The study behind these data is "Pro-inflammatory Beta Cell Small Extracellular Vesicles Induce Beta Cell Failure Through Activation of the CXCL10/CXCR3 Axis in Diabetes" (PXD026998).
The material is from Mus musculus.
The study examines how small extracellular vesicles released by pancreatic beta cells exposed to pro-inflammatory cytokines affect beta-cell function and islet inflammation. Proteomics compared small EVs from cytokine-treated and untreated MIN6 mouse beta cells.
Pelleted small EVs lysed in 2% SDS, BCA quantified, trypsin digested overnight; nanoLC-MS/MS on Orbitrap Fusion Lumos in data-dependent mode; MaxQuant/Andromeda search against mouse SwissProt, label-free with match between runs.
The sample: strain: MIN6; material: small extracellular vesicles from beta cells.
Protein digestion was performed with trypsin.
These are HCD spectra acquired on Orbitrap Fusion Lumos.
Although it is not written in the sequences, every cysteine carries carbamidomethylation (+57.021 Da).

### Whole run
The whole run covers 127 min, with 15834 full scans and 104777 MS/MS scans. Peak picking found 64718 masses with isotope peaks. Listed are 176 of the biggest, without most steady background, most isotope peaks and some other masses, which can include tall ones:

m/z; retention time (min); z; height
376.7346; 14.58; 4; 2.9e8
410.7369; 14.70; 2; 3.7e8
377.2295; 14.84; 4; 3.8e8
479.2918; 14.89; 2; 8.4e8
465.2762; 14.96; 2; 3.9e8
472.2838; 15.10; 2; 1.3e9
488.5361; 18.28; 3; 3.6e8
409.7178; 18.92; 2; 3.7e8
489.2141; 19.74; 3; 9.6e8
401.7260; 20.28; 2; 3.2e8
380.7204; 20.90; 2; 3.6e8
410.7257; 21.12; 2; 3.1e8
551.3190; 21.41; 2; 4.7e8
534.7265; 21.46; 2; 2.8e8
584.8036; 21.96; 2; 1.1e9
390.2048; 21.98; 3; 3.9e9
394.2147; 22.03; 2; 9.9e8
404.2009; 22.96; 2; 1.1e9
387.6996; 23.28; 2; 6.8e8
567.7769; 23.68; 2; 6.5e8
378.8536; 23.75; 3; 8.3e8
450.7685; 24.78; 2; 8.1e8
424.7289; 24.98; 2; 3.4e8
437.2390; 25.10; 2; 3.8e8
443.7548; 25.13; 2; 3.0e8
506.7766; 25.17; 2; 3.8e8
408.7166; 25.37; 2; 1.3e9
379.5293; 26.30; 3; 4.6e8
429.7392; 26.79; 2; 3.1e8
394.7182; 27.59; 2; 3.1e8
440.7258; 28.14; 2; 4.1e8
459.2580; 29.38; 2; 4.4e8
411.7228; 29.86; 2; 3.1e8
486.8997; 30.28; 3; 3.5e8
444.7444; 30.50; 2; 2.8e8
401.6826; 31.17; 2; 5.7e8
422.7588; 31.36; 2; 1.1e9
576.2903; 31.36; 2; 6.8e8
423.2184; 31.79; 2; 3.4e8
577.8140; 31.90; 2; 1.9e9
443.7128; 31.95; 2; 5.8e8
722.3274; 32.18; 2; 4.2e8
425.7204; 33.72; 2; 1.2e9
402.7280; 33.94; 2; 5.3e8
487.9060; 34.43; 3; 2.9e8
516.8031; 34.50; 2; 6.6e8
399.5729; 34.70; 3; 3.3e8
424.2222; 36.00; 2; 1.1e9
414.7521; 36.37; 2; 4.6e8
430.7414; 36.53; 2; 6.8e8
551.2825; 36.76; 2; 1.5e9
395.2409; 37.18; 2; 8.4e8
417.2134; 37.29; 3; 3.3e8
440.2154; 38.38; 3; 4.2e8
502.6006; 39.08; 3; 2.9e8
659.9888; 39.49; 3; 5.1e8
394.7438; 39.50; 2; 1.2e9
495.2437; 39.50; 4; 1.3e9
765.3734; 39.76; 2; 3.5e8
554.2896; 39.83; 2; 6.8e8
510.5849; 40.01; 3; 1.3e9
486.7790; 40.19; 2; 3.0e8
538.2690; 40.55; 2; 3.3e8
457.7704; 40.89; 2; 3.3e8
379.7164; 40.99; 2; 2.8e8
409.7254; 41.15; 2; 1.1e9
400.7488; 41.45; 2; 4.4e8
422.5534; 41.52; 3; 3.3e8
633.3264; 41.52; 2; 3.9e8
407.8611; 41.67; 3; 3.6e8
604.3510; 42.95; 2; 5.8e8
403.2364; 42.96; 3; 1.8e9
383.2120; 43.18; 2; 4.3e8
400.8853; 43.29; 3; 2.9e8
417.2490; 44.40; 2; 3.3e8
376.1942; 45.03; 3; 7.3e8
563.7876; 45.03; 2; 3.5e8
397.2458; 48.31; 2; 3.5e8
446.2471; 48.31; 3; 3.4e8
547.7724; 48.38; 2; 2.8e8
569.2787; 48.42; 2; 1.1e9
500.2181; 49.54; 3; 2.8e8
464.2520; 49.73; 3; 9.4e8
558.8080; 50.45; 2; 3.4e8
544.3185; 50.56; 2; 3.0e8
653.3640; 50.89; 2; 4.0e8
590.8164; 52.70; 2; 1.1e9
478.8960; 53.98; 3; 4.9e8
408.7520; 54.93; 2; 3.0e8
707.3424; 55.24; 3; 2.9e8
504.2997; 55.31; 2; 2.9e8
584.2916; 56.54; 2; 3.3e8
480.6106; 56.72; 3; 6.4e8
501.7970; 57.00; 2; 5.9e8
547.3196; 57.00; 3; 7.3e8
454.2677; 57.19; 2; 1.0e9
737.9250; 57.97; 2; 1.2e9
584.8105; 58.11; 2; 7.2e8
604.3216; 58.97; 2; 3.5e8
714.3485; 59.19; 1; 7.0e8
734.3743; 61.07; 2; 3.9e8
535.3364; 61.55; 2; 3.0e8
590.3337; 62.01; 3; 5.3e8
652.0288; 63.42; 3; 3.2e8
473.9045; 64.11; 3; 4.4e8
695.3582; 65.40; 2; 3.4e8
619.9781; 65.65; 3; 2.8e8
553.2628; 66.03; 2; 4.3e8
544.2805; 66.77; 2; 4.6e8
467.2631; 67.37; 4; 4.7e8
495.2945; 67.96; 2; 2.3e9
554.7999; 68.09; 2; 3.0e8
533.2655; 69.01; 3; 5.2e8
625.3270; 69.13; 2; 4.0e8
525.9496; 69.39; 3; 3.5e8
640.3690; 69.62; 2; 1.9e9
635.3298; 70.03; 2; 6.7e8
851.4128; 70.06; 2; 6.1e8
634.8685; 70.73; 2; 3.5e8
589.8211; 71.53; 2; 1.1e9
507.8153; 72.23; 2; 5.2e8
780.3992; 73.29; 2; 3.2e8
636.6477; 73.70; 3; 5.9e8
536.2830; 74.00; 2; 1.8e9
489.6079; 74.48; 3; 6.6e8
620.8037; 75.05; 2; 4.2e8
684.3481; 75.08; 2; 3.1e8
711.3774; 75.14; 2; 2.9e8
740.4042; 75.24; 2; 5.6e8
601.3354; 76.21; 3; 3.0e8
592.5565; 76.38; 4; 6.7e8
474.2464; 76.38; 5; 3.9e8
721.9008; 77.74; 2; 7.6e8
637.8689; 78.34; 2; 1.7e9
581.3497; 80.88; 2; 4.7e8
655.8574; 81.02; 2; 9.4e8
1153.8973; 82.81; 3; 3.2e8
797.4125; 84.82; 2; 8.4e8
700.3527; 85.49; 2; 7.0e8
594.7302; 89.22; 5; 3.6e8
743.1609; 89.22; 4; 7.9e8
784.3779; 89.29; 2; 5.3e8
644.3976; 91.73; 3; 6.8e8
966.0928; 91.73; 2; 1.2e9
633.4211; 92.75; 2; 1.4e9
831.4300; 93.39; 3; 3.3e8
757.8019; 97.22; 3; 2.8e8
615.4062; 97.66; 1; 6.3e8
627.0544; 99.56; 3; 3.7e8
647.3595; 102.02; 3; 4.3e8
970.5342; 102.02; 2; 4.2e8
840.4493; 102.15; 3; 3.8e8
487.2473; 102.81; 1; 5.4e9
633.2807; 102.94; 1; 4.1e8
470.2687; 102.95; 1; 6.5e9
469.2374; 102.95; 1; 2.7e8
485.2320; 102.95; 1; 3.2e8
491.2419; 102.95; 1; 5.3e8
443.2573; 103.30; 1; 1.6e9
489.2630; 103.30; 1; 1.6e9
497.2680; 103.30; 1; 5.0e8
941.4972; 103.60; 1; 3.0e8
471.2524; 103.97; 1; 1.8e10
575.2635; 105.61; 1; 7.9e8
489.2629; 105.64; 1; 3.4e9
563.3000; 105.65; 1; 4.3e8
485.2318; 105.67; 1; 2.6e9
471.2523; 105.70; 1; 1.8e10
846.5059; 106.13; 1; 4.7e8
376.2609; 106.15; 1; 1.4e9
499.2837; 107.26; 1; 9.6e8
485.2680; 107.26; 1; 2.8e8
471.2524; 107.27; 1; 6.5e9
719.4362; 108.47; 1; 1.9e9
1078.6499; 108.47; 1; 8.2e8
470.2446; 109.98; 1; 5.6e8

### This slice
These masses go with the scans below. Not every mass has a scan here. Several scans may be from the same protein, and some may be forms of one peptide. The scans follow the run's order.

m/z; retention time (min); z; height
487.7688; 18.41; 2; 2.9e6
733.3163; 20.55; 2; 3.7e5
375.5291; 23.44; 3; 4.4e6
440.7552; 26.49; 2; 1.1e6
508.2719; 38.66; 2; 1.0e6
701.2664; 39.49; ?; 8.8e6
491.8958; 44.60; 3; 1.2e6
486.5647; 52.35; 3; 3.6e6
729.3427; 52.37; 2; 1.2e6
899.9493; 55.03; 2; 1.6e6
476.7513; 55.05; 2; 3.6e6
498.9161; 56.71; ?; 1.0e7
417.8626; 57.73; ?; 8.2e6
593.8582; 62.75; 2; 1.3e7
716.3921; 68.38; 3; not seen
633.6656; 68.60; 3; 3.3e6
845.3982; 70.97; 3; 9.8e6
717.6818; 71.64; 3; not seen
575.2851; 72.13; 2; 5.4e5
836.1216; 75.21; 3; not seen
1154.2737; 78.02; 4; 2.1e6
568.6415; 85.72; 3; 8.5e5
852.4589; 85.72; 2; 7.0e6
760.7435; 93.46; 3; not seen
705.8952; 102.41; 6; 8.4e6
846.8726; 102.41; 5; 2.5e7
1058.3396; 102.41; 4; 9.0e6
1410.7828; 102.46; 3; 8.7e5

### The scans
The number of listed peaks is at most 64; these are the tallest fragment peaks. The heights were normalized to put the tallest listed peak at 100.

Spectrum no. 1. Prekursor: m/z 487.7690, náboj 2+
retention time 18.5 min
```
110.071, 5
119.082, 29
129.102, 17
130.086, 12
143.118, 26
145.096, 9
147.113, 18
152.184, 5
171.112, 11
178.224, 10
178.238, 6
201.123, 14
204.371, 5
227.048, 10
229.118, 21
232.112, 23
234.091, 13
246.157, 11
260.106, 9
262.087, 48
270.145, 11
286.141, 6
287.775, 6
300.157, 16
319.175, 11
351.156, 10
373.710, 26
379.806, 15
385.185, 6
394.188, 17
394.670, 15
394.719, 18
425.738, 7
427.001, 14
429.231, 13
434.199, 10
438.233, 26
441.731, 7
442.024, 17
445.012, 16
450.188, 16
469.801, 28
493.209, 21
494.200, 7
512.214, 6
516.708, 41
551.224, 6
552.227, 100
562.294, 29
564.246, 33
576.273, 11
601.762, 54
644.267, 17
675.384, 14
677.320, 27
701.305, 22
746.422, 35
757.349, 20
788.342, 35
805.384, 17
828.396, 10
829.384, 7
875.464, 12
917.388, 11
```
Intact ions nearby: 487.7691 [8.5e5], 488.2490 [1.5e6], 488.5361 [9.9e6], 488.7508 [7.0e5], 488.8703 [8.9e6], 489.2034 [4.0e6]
Peak annotations: 201.123 = a2+; 229.118 = b2+; 300.157 = b3+; 319.175 = y3+; 373.710 = y7++; 429.231 = y8-H2O++; 434.199 = y4+; 438.233 = y8++; 562.294 = y5+; 675.384 = y6+; 746.422 = y7+; 875.464 = y8+
Best match: VEAIKDSGR
Estimated confidence: 99%
Other possibilities: nothing close

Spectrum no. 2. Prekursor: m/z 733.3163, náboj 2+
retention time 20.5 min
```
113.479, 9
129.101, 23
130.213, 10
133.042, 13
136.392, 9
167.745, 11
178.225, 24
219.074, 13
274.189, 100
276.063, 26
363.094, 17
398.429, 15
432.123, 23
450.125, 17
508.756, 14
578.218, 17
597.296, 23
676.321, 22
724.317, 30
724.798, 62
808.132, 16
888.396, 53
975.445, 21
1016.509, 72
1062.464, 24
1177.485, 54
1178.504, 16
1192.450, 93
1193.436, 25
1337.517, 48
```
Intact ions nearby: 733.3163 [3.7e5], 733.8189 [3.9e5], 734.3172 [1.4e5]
Peak annotations: 133.042 = imm(C(cam)); 274.189 = y2+; 276.063 = CD internal; 363.094 = CDS internal; 450.125 = CDSS internal; 578.218 = b5+; 676.321 = y6+; 724.317 = precursor-H2O++; 724.798 = precursor-NH3++; 888.396 = y8+; 975.445 = y9+; 1062.464 = y10+; 1177.485 = y11+; 1192.450 = b11+; 1337.517 = y12+
Best match: KCDSSPDSAEDVR
Estimated confidence: 99%
Other possibilities: nothing close

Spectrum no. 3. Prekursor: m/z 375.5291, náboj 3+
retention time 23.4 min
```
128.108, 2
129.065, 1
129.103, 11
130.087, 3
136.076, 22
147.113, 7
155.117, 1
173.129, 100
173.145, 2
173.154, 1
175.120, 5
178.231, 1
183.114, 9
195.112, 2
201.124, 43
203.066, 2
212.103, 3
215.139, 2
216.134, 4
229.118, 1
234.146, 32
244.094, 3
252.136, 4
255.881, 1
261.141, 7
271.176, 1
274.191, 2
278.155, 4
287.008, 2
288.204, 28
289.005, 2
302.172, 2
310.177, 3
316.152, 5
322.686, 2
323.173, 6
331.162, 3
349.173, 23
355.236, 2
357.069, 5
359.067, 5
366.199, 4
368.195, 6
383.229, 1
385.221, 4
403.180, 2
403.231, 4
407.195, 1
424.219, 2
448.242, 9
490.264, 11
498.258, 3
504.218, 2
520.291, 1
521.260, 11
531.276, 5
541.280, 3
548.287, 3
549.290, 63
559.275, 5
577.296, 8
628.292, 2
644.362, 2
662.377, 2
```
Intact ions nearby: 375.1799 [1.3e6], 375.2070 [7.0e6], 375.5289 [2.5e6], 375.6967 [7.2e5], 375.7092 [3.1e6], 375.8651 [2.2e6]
Peak annotations: 136.076 = imm(Y); 175.120 = y1+; 183.114 = b2-NH3+; 271.176 = y2-NH3+; 288.204 = y2+; 316.152 = SDL internal; 368.195 = b4-NH3+; 385.221 = b4+; 403.231 = y3+; 490.264 = y4+; 520.291 = a5+; 548.287 = b5+; 577.296 = y5+
Best match: KAGQYSSDLR
Estimated confidence: 99%
Other possibilities: nothing close

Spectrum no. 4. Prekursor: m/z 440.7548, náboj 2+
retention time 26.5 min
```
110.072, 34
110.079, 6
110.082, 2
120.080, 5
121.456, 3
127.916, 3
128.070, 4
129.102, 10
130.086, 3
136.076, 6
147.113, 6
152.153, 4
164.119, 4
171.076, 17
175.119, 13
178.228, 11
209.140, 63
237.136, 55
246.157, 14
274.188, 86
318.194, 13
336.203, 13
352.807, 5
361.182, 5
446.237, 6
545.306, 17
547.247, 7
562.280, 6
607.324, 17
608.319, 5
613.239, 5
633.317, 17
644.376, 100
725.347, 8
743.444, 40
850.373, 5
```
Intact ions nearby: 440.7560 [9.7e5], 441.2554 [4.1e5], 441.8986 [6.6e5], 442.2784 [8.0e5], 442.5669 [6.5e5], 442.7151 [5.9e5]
Peak annotations: 110.072 = imm(H); 175.119 = y1+; 209.140 = a2+; 237.136 = b2+; 274.188 = y2+; 318.194 = b3-H2O+; 336.203 = b3+; 446.237 = y4+; 545.306 = y5+; 607.324 = b6+; 644.376 = y6+; 743.444 = y7+
Best match: HVVVGDVR
Estimated confidence: 99%
Other possibilities: nothing close

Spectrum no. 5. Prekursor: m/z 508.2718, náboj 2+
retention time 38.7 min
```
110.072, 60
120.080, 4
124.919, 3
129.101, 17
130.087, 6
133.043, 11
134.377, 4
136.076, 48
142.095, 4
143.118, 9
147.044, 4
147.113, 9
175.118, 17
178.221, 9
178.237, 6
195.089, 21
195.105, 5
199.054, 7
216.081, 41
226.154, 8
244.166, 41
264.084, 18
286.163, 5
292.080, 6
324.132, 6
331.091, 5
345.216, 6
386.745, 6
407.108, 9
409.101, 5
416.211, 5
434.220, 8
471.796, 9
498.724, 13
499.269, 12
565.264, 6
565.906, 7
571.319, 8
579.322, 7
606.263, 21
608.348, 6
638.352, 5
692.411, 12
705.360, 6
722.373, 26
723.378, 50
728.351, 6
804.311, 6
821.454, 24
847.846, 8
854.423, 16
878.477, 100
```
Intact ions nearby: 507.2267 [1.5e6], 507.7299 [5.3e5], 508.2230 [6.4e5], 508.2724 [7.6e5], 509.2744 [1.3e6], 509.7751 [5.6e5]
Peak annotations: 110.072 = imm(H); 136.076 = imm(Y); 175.118 = y1+; 195.089 = b2+; 324.132 = b3+; 499.269 = precursor-H2O++; 565.264 = b5+; 579.322 = y4+; 692.411 = y5+; 821.454 = y6+; 878.477 = y7+
Best match: HGELQYLR
Estimated confidence: 99%
Other possibilities: nothing close

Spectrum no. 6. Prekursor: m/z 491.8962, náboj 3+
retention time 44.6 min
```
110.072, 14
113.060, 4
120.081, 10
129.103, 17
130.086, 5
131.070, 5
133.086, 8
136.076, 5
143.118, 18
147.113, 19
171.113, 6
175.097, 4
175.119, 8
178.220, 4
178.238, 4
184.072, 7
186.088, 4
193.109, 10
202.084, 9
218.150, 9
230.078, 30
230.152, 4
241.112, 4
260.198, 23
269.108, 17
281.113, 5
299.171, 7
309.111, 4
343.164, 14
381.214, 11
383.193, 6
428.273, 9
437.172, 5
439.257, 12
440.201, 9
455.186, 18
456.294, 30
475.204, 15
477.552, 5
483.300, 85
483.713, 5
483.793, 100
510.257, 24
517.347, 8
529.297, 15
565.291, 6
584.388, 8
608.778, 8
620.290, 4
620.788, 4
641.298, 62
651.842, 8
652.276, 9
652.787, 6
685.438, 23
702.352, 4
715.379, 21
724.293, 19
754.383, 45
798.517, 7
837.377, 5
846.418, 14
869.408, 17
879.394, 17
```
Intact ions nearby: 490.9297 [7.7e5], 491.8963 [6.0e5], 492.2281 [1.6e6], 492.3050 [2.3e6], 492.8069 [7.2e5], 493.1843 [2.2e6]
Peak annotations: 110.072 = imm(H); 120.081 = imm(F); 143.118 = a2+; 171.113 = b2+; 175.119 = y1+; 343.164 = y5-NH3++; 475.204 = b9-NH3++; 483.713 = b9++; 565.291 = y4+; 620.290 = y10-CH4SO++; 620.788 = y10-CH4SO++ isotope; 652.276 = y10++; 702.352 = y5+
Best match: AVM[+15.9949]DNPQHGFWR
Estimated confidence: 90%
Other possibilities: nothing close

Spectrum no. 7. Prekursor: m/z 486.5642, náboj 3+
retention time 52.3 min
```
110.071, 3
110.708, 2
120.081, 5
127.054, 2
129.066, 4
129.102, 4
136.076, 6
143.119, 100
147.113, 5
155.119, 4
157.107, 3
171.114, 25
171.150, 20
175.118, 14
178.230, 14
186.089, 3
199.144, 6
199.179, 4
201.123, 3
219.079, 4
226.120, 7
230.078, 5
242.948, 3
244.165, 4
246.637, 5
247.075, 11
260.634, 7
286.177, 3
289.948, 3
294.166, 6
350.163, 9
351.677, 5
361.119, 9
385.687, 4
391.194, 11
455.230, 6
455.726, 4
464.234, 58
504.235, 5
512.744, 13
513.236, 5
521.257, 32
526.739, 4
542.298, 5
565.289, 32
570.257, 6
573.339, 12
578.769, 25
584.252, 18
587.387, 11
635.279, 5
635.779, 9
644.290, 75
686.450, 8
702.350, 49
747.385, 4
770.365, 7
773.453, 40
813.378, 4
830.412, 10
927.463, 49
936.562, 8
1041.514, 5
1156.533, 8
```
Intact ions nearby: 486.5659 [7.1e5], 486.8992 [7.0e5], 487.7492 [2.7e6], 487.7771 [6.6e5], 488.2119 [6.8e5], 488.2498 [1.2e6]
Against scan 6, the neutral mass is about 16.00 Da lighter. Recurring here: that scan's b2+, y1+, y4+ and y5+. Moved by the same mass, divided by the ion's charge: scan 6's y10++ to 644.290.
Peak annotations: 110.071 = imm(H); 120.081 = imm(F); 143.119 = a2+; 157.107 = y1-H2O+; 171.114 = b2+; 175.118 = y1+; 219.079 = MD-CO internal; 226.120 = PQ internal; 230.078 = DN internal; 247.075 = MD internal; 351.677 = y5++; 361.119 = MDN internal; 455.726 = y7-NH3++; 464.234 = y7++; 512.744 = y8-NH3++; 521.257 = y8++; 565.289 = y4+; 570.257 = y9-NH3++; 578.769 = y9++; 635.279 = y10-H2O++; 635.779 = y10-NH3++; 644.290 = y10++; 702.350 = y5+; 813.378 = y6-NH3+; 830.412 = y6+; 927.463 = y7+; 1041.514 = y8+; 1156.533 = y9+
Best match: AVMDNPQHGFWR
Estimated confidence: 99%
Other possibilities: nothing close

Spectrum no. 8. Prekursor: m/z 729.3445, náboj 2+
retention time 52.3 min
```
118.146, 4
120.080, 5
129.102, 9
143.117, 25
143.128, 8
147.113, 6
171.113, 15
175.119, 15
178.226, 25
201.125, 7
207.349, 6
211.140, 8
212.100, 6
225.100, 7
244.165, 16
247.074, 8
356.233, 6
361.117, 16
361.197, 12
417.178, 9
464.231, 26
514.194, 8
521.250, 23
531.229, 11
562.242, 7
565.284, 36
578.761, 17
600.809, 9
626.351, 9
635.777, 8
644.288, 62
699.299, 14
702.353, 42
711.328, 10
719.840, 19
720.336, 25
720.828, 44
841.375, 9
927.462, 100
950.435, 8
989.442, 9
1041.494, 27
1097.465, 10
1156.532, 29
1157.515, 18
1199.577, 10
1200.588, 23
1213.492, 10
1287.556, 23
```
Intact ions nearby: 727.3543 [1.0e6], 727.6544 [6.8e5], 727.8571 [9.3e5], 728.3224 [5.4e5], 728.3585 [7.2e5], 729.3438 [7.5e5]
The same neutral mass as scan 7, in a different charge state and at about the same time. Recurring here: scan 7's y5+, y7+, y7++, y8+, y8++, y9+, y9++ and y10++.
Peak annotations: 120.080 = imm(F); 143.117 = a2+; 171.113 = b2+; 175.119 = y1+; 212.100 = NP internal; 247.074 = MD internal; 361.117 = MDN internal; 361.197 = y2+; 417.178 = b4+; 464.231 = y7++; 514.194 = b5-NH3+; 521.250 = y8++; 531.229 = b5+; 565.284 = y4+; 578.761 = y9++; 635.777 = y10-NH3++; 644.288 = y10++; 702.353 = y5+; 720.336 = precursor-H2O++; 720.828 = precursor-NH3++; 927.462 = y7+; 1041.494 = y8+; 1097.465 = b10+; 1156.532 = y9+; 1287.556 = y10+
Best match: AVMDNPQHGFWR
Estimated confidence: 99%
Other possibilities: nothing close

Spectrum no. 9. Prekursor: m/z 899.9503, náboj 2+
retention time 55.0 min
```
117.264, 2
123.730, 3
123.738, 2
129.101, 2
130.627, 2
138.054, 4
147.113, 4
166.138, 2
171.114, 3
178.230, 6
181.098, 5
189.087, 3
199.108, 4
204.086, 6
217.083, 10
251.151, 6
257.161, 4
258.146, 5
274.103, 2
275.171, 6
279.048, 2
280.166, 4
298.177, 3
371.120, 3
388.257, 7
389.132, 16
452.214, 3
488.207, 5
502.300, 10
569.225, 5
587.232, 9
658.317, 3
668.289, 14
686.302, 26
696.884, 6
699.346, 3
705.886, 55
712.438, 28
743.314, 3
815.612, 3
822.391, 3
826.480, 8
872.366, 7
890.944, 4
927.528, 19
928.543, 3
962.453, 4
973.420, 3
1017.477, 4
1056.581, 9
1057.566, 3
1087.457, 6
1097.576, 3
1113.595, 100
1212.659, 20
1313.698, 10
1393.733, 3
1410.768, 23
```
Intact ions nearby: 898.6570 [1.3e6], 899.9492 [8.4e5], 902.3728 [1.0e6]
Peak annotations: 129.101 = y1-H2O+; 147.113 = y1+; 171.114 = PT-CO internal; 181.098 = PT-H2O internal; 189.087 = a2+; 199.108 = PT internal; 217.083 = b2+; 257.161 = y2-H2O+; 258.146 = y2-NH3+; 274.103 = b3+; 275.171 = y2+; 280.166 = PTV-H2O internal; 298.177 = PTV internal; 371.120 = b4-H2O+; 388.257 = y3+; 389.132 = b4+; 502.300 = y4+; 569.225 = b6-H2O+; 587.232 = b6+; 668.289 = b7-H2O+; 686.302 = b7+; 696.884 = y13-H2O++; 705.886 = y13++; 712.438 = y6+; 743.314 = b8+; 826.480 = y7+; 872.366 = b9+; 890.944 = precursor-H2O++; 927.528 = y8+; 973.420 = b10+; 1056.581 = y9+; 1087.457 = b11+; 1113.595 = y10+; 1212.659 = y11+; 1313.698 = y12+; 1393.733 = y13-NH3+; 1410.768 = y13+
Best match: TDGDPTVGETNPLNIQK
Estimated confidence: 99%
Other possibilities: nothing close

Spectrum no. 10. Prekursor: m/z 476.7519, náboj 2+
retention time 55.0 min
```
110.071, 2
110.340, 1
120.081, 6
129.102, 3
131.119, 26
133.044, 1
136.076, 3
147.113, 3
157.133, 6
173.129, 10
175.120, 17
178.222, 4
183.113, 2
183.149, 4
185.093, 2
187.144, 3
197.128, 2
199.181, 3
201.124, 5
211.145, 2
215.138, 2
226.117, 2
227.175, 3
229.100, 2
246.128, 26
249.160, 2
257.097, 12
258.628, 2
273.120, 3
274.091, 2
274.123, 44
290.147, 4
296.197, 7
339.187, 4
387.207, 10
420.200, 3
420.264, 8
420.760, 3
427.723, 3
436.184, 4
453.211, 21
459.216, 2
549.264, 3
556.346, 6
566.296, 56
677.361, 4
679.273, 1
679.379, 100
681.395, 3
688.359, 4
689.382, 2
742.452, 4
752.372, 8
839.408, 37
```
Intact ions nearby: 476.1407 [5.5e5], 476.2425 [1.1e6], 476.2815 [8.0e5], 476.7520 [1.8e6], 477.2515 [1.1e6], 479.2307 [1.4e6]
Peak annotations: 133.044 = imm(C(cam)); 136.076 = imm(Y); 175.120 = y1+; 199.181 = IL-CO internal; 227.175 = IL internal; 246.128 = a2+; 273.120 = y2-NH3+; 274.123 = b2+; 290.147 = y2+; 387.207 = b3+; 436.184 = y3-NH3+; 453.211 = y3+; 549.264 = y4-NH3+; 566.296 = y4+; 679.379 = y5+; 839.408 = y6+
Best match: LCILYDR
Estimated confidence: 99%
Other possibilities: nothing close

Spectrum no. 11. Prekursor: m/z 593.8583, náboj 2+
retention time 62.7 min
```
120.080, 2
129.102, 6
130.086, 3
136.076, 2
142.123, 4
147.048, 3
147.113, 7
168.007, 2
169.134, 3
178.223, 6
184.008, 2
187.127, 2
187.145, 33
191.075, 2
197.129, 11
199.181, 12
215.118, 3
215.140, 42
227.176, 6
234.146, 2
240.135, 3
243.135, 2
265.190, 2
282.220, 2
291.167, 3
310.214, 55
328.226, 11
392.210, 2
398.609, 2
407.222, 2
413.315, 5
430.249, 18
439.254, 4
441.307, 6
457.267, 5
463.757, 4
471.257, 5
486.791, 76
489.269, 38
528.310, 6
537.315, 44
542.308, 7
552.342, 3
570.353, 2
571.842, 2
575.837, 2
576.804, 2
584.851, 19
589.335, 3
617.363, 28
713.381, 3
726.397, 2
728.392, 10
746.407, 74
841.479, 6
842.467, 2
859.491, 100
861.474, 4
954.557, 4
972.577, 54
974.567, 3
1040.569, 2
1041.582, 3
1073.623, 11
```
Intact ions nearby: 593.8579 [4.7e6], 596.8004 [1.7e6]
Peak annotations: 129.102 = y1-H2O+; 130.086 = y1-NH3+; 147.113 = y1+; 187.145 = a2+; 197.129 = b2-H2O+; 199.181 = LI-CO internal; 215.140 = b2+; 227.176 = LI internal; 243.135 = IE internal; 310.214 = b3-H2O+; 328.226 = b3+; 413.315 = a4+; 430.249 = y7++; 441.307 = b4+; 457.267 = TLIE internal; 471.257 = TQLQ internal; 486.791 = y8++; 528.310 = y9-H2O++; 537.315 = y9++; 552.342 = b5-H2O+; 570.353 = b5+; 584.851 = precursor-H2O++; 617.363 = y5+; 728.392 = y6-H2O+; 746.407 = y6+; 841.479 = y7-H2O+; 842.467 = y7-NH3+; 859.491 = y7+; 954.557 = y8-H2O+; 972.577 = y8+; 1073.623 = y9+
Best match: ITLIETQLQK
Estimated confidence: 55%
Other possibilities: ITLITEQLQK, probability 20%
The peaks leave doubt about the order of one residue pair.

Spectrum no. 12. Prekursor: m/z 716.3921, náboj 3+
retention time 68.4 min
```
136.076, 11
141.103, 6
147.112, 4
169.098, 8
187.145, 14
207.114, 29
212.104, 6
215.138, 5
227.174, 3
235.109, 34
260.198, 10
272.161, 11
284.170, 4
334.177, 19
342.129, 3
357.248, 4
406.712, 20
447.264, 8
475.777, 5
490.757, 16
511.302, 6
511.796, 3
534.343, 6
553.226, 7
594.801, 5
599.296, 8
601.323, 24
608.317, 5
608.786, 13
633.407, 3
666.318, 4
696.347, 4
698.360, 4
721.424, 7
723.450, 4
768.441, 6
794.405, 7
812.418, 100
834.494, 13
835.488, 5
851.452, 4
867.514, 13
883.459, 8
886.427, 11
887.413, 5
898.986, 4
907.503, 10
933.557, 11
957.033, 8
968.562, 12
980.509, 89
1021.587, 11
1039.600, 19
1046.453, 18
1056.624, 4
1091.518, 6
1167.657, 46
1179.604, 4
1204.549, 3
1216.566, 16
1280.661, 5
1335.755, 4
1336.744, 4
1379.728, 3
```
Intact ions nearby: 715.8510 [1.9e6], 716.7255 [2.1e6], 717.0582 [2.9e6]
Peak annotations: 136.076 = imm(Y); 141.103 = PA-CO internal; 147.112 = y1+; 169.098 = PA internal; 207.114 = a2+; 212.104 = PN internal; 227.174 = IL internal; 235.109 = b2+; 260.198 = y2+; 272.161 = VTA internal; 334.177 = b3+; 342.129 = PED internal; 406.712 = y7++; 447.264 = b4+; 475.777 = b9-H2O++; 490.757 = y9++; 511.302 = b10-H2O++; 553.226 = PNPED internal; 601.323 = y5+; 768.441 = b7+; 794.405 = y15++; 812.418 = y7+; 867.514 = b8+; 883.459 = y8+; 898.986 = y17-NH3++; 907.503 = y17++; 957.033 = y18++; 968.562 = b9+; 980.509 = y9+; 1021.587 = b10-H2O+; 1039.600 = b10+; 1167.657 = b11+; 1179.604 = y11+; 1280.661 = y12+; 1335.755 = b13+; 1379.728 = y13+
Best match: AYVILAHVTAQPAPNPEDLK
Estimated confidence: 99%
Other possibilities: nothing close

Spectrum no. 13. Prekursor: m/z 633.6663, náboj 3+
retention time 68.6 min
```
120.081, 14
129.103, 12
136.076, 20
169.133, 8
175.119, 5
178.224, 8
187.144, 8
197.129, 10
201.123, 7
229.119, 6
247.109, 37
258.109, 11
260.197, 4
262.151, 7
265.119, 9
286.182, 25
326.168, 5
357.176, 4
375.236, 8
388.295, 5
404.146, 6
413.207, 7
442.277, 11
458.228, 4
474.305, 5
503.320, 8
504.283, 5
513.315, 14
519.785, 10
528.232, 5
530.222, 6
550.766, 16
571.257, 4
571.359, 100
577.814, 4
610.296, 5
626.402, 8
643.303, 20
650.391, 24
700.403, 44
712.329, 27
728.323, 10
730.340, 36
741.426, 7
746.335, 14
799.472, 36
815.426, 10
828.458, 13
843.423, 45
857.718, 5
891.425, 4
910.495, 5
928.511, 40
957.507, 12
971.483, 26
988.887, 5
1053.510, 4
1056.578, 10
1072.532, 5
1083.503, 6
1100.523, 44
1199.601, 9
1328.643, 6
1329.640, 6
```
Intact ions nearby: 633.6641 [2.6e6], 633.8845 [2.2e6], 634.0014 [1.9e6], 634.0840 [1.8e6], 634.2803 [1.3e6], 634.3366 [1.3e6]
Peak annotations: 169.133 = PV-CO internal; 175.119 = y1+; 197.129 = PV internal; 201.123 = IS internal; 229.119 = EV internal; 258.109 = QE internal; 262.151 = y2+; 286.182 = y5++; 357.176 = QEV internal; 375.236 = y3+; 413.207 = b7-H2O++; 458.228 = SLQE internal; 474.305 = y4+; 519.785 = y9-H2O++; 530.222 = b4+; 550.766 = b9++; 571.359 = y5+; 643.303 = b5+; 700.403 = y6+; 712.329 = b6-H2O+; 730.340 = b6+; 799.472 = y7+; 815.426 = a7+; 843.423 = b7+; 910.495 = y8-H2O+; 928.511 = y8+; 971.483 = b8+; 1056.578 = y9+; 1072.532 = a9+; 1083.503 = b9-NH3+; 1100.523 = b9+; 1199.601 = b10+; 1328.643 = b11+; 1329.640 = b11+ isotope
Best match: DREEISLQEVEPVISR
Estimated confidence: 99%
Other possibilities: nothing close

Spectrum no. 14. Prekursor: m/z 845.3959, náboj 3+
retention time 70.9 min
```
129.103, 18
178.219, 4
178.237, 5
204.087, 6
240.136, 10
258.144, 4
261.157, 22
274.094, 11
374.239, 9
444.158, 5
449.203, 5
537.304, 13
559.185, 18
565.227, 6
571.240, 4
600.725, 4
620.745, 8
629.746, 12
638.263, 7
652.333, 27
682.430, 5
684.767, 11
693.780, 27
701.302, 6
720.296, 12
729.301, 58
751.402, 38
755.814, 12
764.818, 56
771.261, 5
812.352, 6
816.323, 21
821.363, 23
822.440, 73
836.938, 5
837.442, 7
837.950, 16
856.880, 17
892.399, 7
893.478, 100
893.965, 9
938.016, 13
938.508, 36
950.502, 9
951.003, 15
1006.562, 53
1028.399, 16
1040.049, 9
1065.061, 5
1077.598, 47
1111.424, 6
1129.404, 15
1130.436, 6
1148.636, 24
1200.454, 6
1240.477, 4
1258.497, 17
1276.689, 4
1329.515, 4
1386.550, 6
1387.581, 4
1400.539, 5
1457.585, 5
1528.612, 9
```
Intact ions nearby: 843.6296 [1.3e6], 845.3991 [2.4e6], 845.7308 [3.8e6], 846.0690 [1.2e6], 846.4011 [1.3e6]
Peak annotations: none made
Best match: unknown

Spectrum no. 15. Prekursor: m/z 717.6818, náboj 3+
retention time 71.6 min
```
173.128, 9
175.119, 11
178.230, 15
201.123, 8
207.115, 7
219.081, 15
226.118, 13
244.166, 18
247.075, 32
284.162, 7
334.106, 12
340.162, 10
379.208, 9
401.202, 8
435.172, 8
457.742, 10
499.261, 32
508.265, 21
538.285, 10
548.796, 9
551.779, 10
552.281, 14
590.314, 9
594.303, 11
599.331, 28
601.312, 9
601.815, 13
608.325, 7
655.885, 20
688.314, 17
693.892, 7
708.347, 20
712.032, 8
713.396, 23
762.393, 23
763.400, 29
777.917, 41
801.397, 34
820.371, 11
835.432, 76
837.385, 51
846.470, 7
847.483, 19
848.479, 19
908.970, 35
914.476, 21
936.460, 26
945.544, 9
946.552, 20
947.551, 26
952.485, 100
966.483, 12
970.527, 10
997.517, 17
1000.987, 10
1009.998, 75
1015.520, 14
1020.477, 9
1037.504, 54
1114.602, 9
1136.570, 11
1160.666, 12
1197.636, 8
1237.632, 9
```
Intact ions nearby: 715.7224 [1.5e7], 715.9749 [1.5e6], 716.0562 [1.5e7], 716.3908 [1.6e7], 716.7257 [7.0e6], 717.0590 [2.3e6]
Peak annotations: none made
Best match: unassigned
Some peaks fit a peptide that may have been co-isolated: M[+15.9949]RPATDILTVTVENSQGFR (3+), giving 175.119 = y1+; 379.208 = y3+; 594.303 = y5+; 708.347 = y6+; 801.397 = b7+; 837.385 = y7+; 914.476 = b8+; 1015.520 = b9+; 1037.504 = y9+; 1136.570 = y10+

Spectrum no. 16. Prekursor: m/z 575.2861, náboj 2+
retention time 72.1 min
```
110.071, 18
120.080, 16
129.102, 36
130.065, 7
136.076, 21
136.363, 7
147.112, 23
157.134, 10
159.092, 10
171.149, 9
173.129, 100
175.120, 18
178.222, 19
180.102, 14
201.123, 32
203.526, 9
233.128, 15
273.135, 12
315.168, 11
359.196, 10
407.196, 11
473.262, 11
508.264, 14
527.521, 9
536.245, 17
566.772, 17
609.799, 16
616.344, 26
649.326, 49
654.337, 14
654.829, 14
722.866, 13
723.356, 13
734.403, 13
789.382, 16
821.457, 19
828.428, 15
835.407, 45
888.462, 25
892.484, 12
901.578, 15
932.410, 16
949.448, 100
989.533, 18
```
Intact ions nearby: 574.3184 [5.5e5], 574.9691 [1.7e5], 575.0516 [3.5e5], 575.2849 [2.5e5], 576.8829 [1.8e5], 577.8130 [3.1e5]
Peak annotations: 129.102 = y1-H2O+; 147.112 = y1+; 159.092 = imm(W); 173.129 = a2+; 201.123 = b2+; 315.168 = b3+; 407.196 = y3+; 536.245 = y4+; 566.772 = precursor-NH3++; 649.326 = y5+; 835.407 = y6+; 932.410 = y7-NH3+; 949.448 = y7+
Best match: SLNWLEMEK
Estimated confidence: 99%
Other possibilities: nothing close

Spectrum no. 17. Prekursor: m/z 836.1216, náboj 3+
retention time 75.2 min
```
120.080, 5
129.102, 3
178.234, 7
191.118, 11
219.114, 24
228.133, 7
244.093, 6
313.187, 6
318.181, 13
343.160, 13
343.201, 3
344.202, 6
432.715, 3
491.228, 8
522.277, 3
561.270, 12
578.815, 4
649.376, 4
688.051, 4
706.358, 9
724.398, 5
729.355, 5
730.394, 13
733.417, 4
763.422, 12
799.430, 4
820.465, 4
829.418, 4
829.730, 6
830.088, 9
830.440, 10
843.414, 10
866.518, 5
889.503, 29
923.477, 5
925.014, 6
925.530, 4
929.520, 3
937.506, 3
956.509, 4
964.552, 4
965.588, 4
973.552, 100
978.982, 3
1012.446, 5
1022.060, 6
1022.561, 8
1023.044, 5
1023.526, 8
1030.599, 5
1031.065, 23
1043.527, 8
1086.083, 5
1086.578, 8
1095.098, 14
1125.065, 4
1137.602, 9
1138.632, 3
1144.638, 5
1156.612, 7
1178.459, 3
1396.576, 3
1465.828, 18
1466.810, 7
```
Peak annotations: 120.080 = imm(F); 129.102 = y1-H2O+; 191.118 = a2+; 219.114 = b2+; 244.093 = QD internal; 313.187 = PSK internal; 318.181 = b3+; 522.277 = y10++; 561.270 = b5+; 578.815 = y11++; 706.358 = y7+; 724.398 = y14-H2O++; 729.355 = b7+; 733.417 = y14++; 763.422 = y22+++; 830.440 = precursor-NH3+++; 843.414 = y8+; 889.503 = y17++; 925.014 = y18++; 929.520 = b18++; 956.509 = y9+; 964.552 = y19-H2O++; 973.552 = y19++; 1022.060 = y20-H2O++; 1022.561 = b19++; 1023.526 = b10-H2O+; 1031.065 = y20++; 1043.527 = y10+; 1086.083 = y21-H2O++; 1086.578 = y21-NH3++; 1095.098 = y21++; 1144.638 = y22++; 1156.612 = y11+; 1465.828 = y14+
Best match: AFVQDPAPSKPLVLSLHGWTGTGK
Estimated confidence: 99%
Other possibilities: nothing close

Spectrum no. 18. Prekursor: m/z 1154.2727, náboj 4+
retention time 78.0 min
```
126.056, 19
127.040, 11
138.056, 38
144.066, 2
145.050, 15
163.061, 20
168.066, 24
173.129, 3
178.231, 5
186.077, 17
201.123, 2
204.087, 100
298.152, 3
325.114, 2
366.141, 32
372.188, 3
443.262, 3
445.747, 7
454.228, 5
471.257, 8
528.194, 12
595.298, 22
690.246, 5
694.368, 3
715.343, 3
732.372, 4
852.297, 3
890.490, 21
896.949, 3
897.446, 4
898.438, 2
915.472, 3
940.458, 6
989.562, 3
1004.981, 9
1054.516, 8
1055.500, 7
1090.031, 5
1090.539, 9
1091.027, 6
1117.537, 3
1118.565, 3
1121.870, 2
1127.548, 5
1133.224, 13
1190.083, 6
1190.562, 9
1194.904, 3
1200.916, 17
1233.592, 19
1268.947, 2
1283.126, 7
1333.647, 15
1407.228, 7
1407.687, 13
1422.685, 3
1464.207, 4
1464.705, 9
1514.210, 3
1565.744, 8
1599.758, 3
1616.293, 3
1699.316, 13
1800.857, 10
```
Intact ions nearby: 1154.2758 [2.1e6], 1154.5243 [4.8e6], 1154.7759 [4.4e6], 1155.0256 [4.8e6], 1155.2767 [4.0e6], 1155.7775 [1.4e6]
Peak annotations: 138.056 = ox HexNAc fragment; 144.066 = ox HexNAc fragment; 168.066 = ox HexNAc-2H2O; 173.129 = a2+; 186.077 = ox HexNAc-H2O; 201.123 = b2+; 204.087 = ox HexNAc; 298.152 = y5++; 366.141 = ox HexHexNAc; 372.188 = b4+; 443.262 = a5+; 445.747 = y8++; 454.228 = b5-NH3+; 471.257 = b5+; 528.194 = ox Hex2HexNAc; 595.298 = y5+; 694.368 = y6+; 715.343 = b7-NH3+; 732.372 = b7+; 890.490 = y8+; 896.949 = y16++; 897.446 = y16++ isotope; 915.472 = b9-NH3+; 940.458 = y17++; 989.562 = y9+; 1004.981 = y18++; 1054.516 = y19++; 1090.031 = y20++; 1090.539 = y20++ isotope; 1133.224 = Y0+++; 1190.083 = y22++; 1200.916 = Y1+++; 1233.592 = y23++; 1283.126 = y24++; 1333.647 = y25++; 1422.685 = y13+; 1464.207 = y27++; 1464.705 = y27++ isotope; 1699.316 = Y0++; 1800.857 = Y1++
Best match: SLGNVN[+1216.4229]FTVSAEAVESQELCGSEVPVVPEHGR
Estimated confidence: 90%
Other possibilities: nothing close

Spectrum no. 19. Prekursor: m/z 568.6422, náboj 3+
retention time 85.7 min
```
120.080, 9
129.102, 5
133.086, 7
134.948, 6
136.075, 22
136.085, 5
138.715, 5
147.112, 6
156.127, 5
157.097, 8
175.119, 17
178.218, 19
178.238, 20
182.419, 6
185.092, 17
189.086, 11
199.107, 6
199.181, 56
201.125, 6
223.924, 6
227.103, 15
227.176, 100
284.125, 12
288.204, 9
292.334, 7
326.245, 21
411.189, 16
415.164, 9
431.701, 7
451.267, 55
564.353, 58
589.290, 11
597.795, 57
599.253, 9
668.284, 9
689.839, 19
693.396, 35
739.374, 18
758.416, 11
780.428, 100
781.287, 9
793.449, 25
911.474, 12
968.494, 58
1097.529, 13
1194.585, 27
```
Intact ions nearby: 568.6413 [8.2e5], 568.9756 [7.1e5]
Peak annotations: 136.075 = imm(Y); 157.097 = PS-CO internal; 175.119 = y1+; 185.092 = PS internal; 199.107 = PE-CO internal; 199.181 = a2+; 227.103 = PE internal; 227.176 = b2+; 284.125 = PEG internal; 288.204 = y2+; 326.245 = b3+; 411.189 = PSPE internal; 415.164 = PEGM internal; 451.267 = y3+; 564.353 = y4+; 597.795 = y10++; 599.253 = PSPEGM internal; 689.839 = y12++; 693.396 = y5+; 739.374 = y13++; 780.428 = y6+; 793.449 = b8+; 911.474 = y7+; 968.494 = y8+; 1097.529 = y9+; 1194.585 = y10+
Best match: LLVPSPEGMSEIYLR
Estimated confidence: 99%
Other possibilities: nothing close

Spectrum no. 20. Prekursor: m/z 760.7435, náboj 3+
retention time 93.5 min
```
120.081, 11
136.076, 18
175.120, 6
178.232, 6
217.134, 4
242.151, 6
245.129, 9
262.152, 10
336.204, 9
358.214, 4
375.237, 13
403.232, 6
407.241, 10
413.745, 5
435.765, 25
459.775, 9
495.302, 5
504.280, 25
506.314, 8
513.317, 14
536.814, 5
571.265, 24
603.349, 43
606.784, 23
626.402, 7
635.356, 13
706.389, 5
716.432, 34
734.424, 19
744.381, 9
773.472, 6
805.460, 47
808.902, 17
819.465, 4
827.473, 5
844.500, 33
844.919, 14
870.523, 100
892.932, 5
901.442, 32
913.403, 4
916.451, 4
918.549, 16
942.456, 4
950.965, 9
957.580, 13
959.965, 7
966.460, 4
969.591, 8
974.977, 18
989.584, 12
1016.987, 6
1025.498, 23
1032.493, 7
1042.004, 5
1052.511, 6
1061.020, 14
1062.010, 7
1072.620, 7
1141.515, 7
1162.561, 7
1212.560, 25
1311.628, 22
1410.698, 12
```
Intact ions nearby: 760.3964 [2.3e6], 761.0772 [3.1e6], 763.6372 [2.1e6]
Peak annotations: 120.081 = imm(F); 175.120 = y1+; 358.214 = PFL internal; 435.765 = y7++; 495.302 = y4-H2O+; 513.317 = y4+; 571.265 = b10++; 606.784 = b11++; 626.402 = y5+; 773.472 = y6+; 870.523 = y7+; 913.403 = b8+; 969.591 = y8+; 1141.515 = b10+; 1212.560 = b11+; 1311.628 = b12+; 1410.698 = b13+
Best match: SGIM[+15.9949]EEHLLDAVVPFLPLQR
Estimated confidence: 90%
Other possibilities: nothing close

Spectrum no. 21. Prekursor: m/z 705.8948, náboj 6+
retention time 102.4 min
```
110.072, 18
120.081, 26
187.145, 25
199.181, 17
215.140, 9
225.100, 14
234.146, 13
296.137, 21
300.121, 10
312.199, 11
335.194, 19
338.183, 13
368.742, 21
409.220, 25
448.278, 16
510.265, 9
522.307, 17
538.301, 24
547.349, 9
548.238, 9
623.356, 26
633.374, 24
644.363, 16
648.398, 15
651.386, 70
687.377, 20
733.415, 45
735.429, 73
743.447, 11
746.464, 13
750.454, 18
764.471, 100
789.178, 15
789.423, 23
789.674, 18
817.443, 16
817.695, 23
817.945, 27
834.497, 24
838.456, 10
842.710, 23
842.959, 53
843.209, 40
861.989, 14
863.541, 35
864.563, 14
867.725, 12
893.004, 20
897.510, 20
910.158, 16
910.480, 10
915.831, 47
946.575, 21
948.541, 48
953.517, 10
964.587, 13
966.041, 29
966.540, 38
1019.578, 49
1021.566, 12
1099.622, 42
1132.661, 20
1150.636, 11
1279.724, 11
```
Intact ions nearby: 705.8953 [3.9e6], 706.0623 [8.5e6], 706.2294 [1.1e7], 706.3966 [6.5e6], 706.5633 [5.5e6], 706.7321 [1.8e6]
Peak annotations: 110.072 = imm(H); 120.081 = imm(F); 187.145 = TL-CO internal; 199.181 = a2+; 215.140 = TL internal; 225.100 = SH internal; 234.146 = y2+; 296.137 = ASH internal; 300.121 = PSD internal; 335.194 = y3+; 338.183 = LSH internal; 409.220 = LASH internal; 448.278 = y4+; 538.301 = b5+; 547.349 = y5+; 548.238 = PSDFT internal; 633.374 = b6-H2O+; 644.363 = y18+++; 648.398 = y6+; 651.386 = b6+; 733.415 = y21+++; 735.429 = y7+; 743.447 = b14++; 746.464 = b7-H2O+; 764.471 = b7+; 834.497 = y8+; 861.989 = y16++; 863.541 = b8+; 893.004 = b17++; 897.510 = y17++; 915.831 = y26+++; 946.575 = b9-H2O+; 948.541 = y9+; 953.517 = y27+++; 964.587 = b9+; 966.041 = y18++; 966.540 = b18++; 1019.578 = y10+; 1099.622 = y21++; 1132.661 = y11+; 1150.636 = b22++; 1279.724 = y12+
Best match: LLSHSLLVTLASHLPSDFTPAVHASLDKFLANVSTVLTSK
Estimated confidence: 99%
Other possibilities: nothing close

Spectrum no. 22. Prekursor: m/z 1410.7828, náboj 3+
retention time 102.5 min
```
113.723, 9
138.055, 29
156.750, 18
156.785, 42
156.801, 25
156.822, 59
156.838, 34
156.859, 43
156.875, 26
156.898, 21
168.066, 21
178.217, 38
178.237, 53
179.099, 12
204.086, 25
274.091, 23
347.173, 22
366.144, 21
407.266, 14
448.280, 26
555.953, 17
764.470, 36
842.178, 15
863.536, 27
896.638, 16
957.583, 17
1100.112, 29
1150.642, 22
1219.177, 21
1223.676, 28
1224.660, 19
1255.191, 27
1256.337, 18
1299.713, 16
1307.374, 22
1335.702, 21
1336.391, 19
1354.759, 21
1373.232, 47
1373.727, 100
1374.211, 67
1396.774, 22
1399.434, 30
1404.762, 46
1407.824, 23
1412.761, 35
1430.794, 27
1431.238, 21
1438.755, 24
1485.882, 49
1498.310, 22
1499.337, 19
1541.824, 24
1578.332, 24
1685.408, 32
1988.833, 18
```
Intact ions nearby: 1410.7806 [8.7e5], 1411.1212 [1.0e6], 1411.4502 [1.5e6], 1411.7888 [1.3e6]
The same neutral mass as scan 21, at another charge and at about the same time. The peaks in common include scan 21's b7+, b8+, b22++ and y4+.
Peak annotations: 448.280 = y4+; 764.470 = b7+; 863.536 = b8+; 1150.642 = b22++; 1219.177 = b23++; 1223.676 = y23++; 1354.759 = b26++; 1373.232 = y26++; 1373.727 = y26++ isotope; 1404.762 = precursor-H2O+++; 1407.824 = y13+; 1485.882 = b14+; 1498.310 = y28++; 1541.824 = y29++
Best match: LLSHSLLVTLASHLPSDFTPAVHASLDKFLANVSTVLTSK
Estimated confidence: 90%
Other possibilities: nothing close

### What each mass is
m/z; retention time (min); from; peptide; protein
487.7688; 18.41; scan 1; VEAIKDSGR; -
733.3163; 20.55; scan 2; KCDSSPDSAEDVR; -
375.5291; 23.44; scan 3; KAGQYSSDLR; -
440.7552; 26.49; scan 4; HVVVGDVR; -
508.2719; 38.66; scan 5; HGELQYLR; Tyms
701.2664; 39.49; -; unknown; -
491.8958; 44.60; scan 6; AVM[+15.9949]DNPQHGFWR; Tor2a
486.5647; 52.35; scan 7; AVMDNPQHGFWR; Tor2a
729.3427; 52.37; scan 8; AVMDNPQHGFWR; Tor2a
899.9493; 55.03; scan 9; TDGDPTVGETNPLNIQK; -
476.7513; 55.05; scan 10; LCILYDR; -
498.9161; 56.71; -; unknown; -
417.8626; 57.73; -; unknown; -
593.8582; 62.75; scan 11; ITLIETQLQK (uncertain); -
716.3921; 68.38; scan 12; AYVILAHVTAQPAPNPEDLK; -
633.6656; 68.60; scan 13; DREEISLQEVEPVISR; Tor2a
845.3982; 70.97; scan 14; unknown; -
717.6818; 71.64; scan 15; unknown; -
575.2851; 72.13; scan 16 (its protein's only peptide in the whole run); SLNWLEMEK; Psmg2 (rests on one peptide)
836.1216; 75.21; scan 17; AFVQDPAPSKPLVLSLHGWTGTGK; Tor2a
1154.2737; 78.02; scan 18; SLGNVN[+1216.4229]FTVSAEAVESQELCGSEVPVVPEHGR; -
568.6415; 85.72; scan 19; LLVPSPEGMSEIYLR; -
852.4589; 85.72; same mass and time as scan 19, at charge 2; LLVPSPEGMSEIYLR; -
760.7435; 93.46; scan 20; SGIM[+15.9949]EEHLLDAVVPFLPLQR; Tor2a
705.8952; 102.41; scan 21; LLSHSLLVTLASHLPSDFTPAVHASLDKFLANVSTVLTSK; -
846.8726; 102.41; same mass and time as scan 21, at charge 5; LLSHSLLVTLASHLPSDFTPAVHASLDKFLANVSTVLTSK; -
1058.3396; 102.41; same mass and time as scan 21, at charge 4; LLSHSLLVTLASHLPSDFTPAVHASLDKFLANVSTVLTSK; -
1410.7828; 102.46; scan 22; LLSHSLLVTLASHLPSDFTPAVHASLDKFLANVSTVLTSK; -

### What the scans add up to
- Scans 6, 7, 8, 13, 17 and 20: 4 peptides of Torsin-2A (Tor2a, Q8R1J9). These scans cover residues 76-99 and 218-265 of its 321 residues.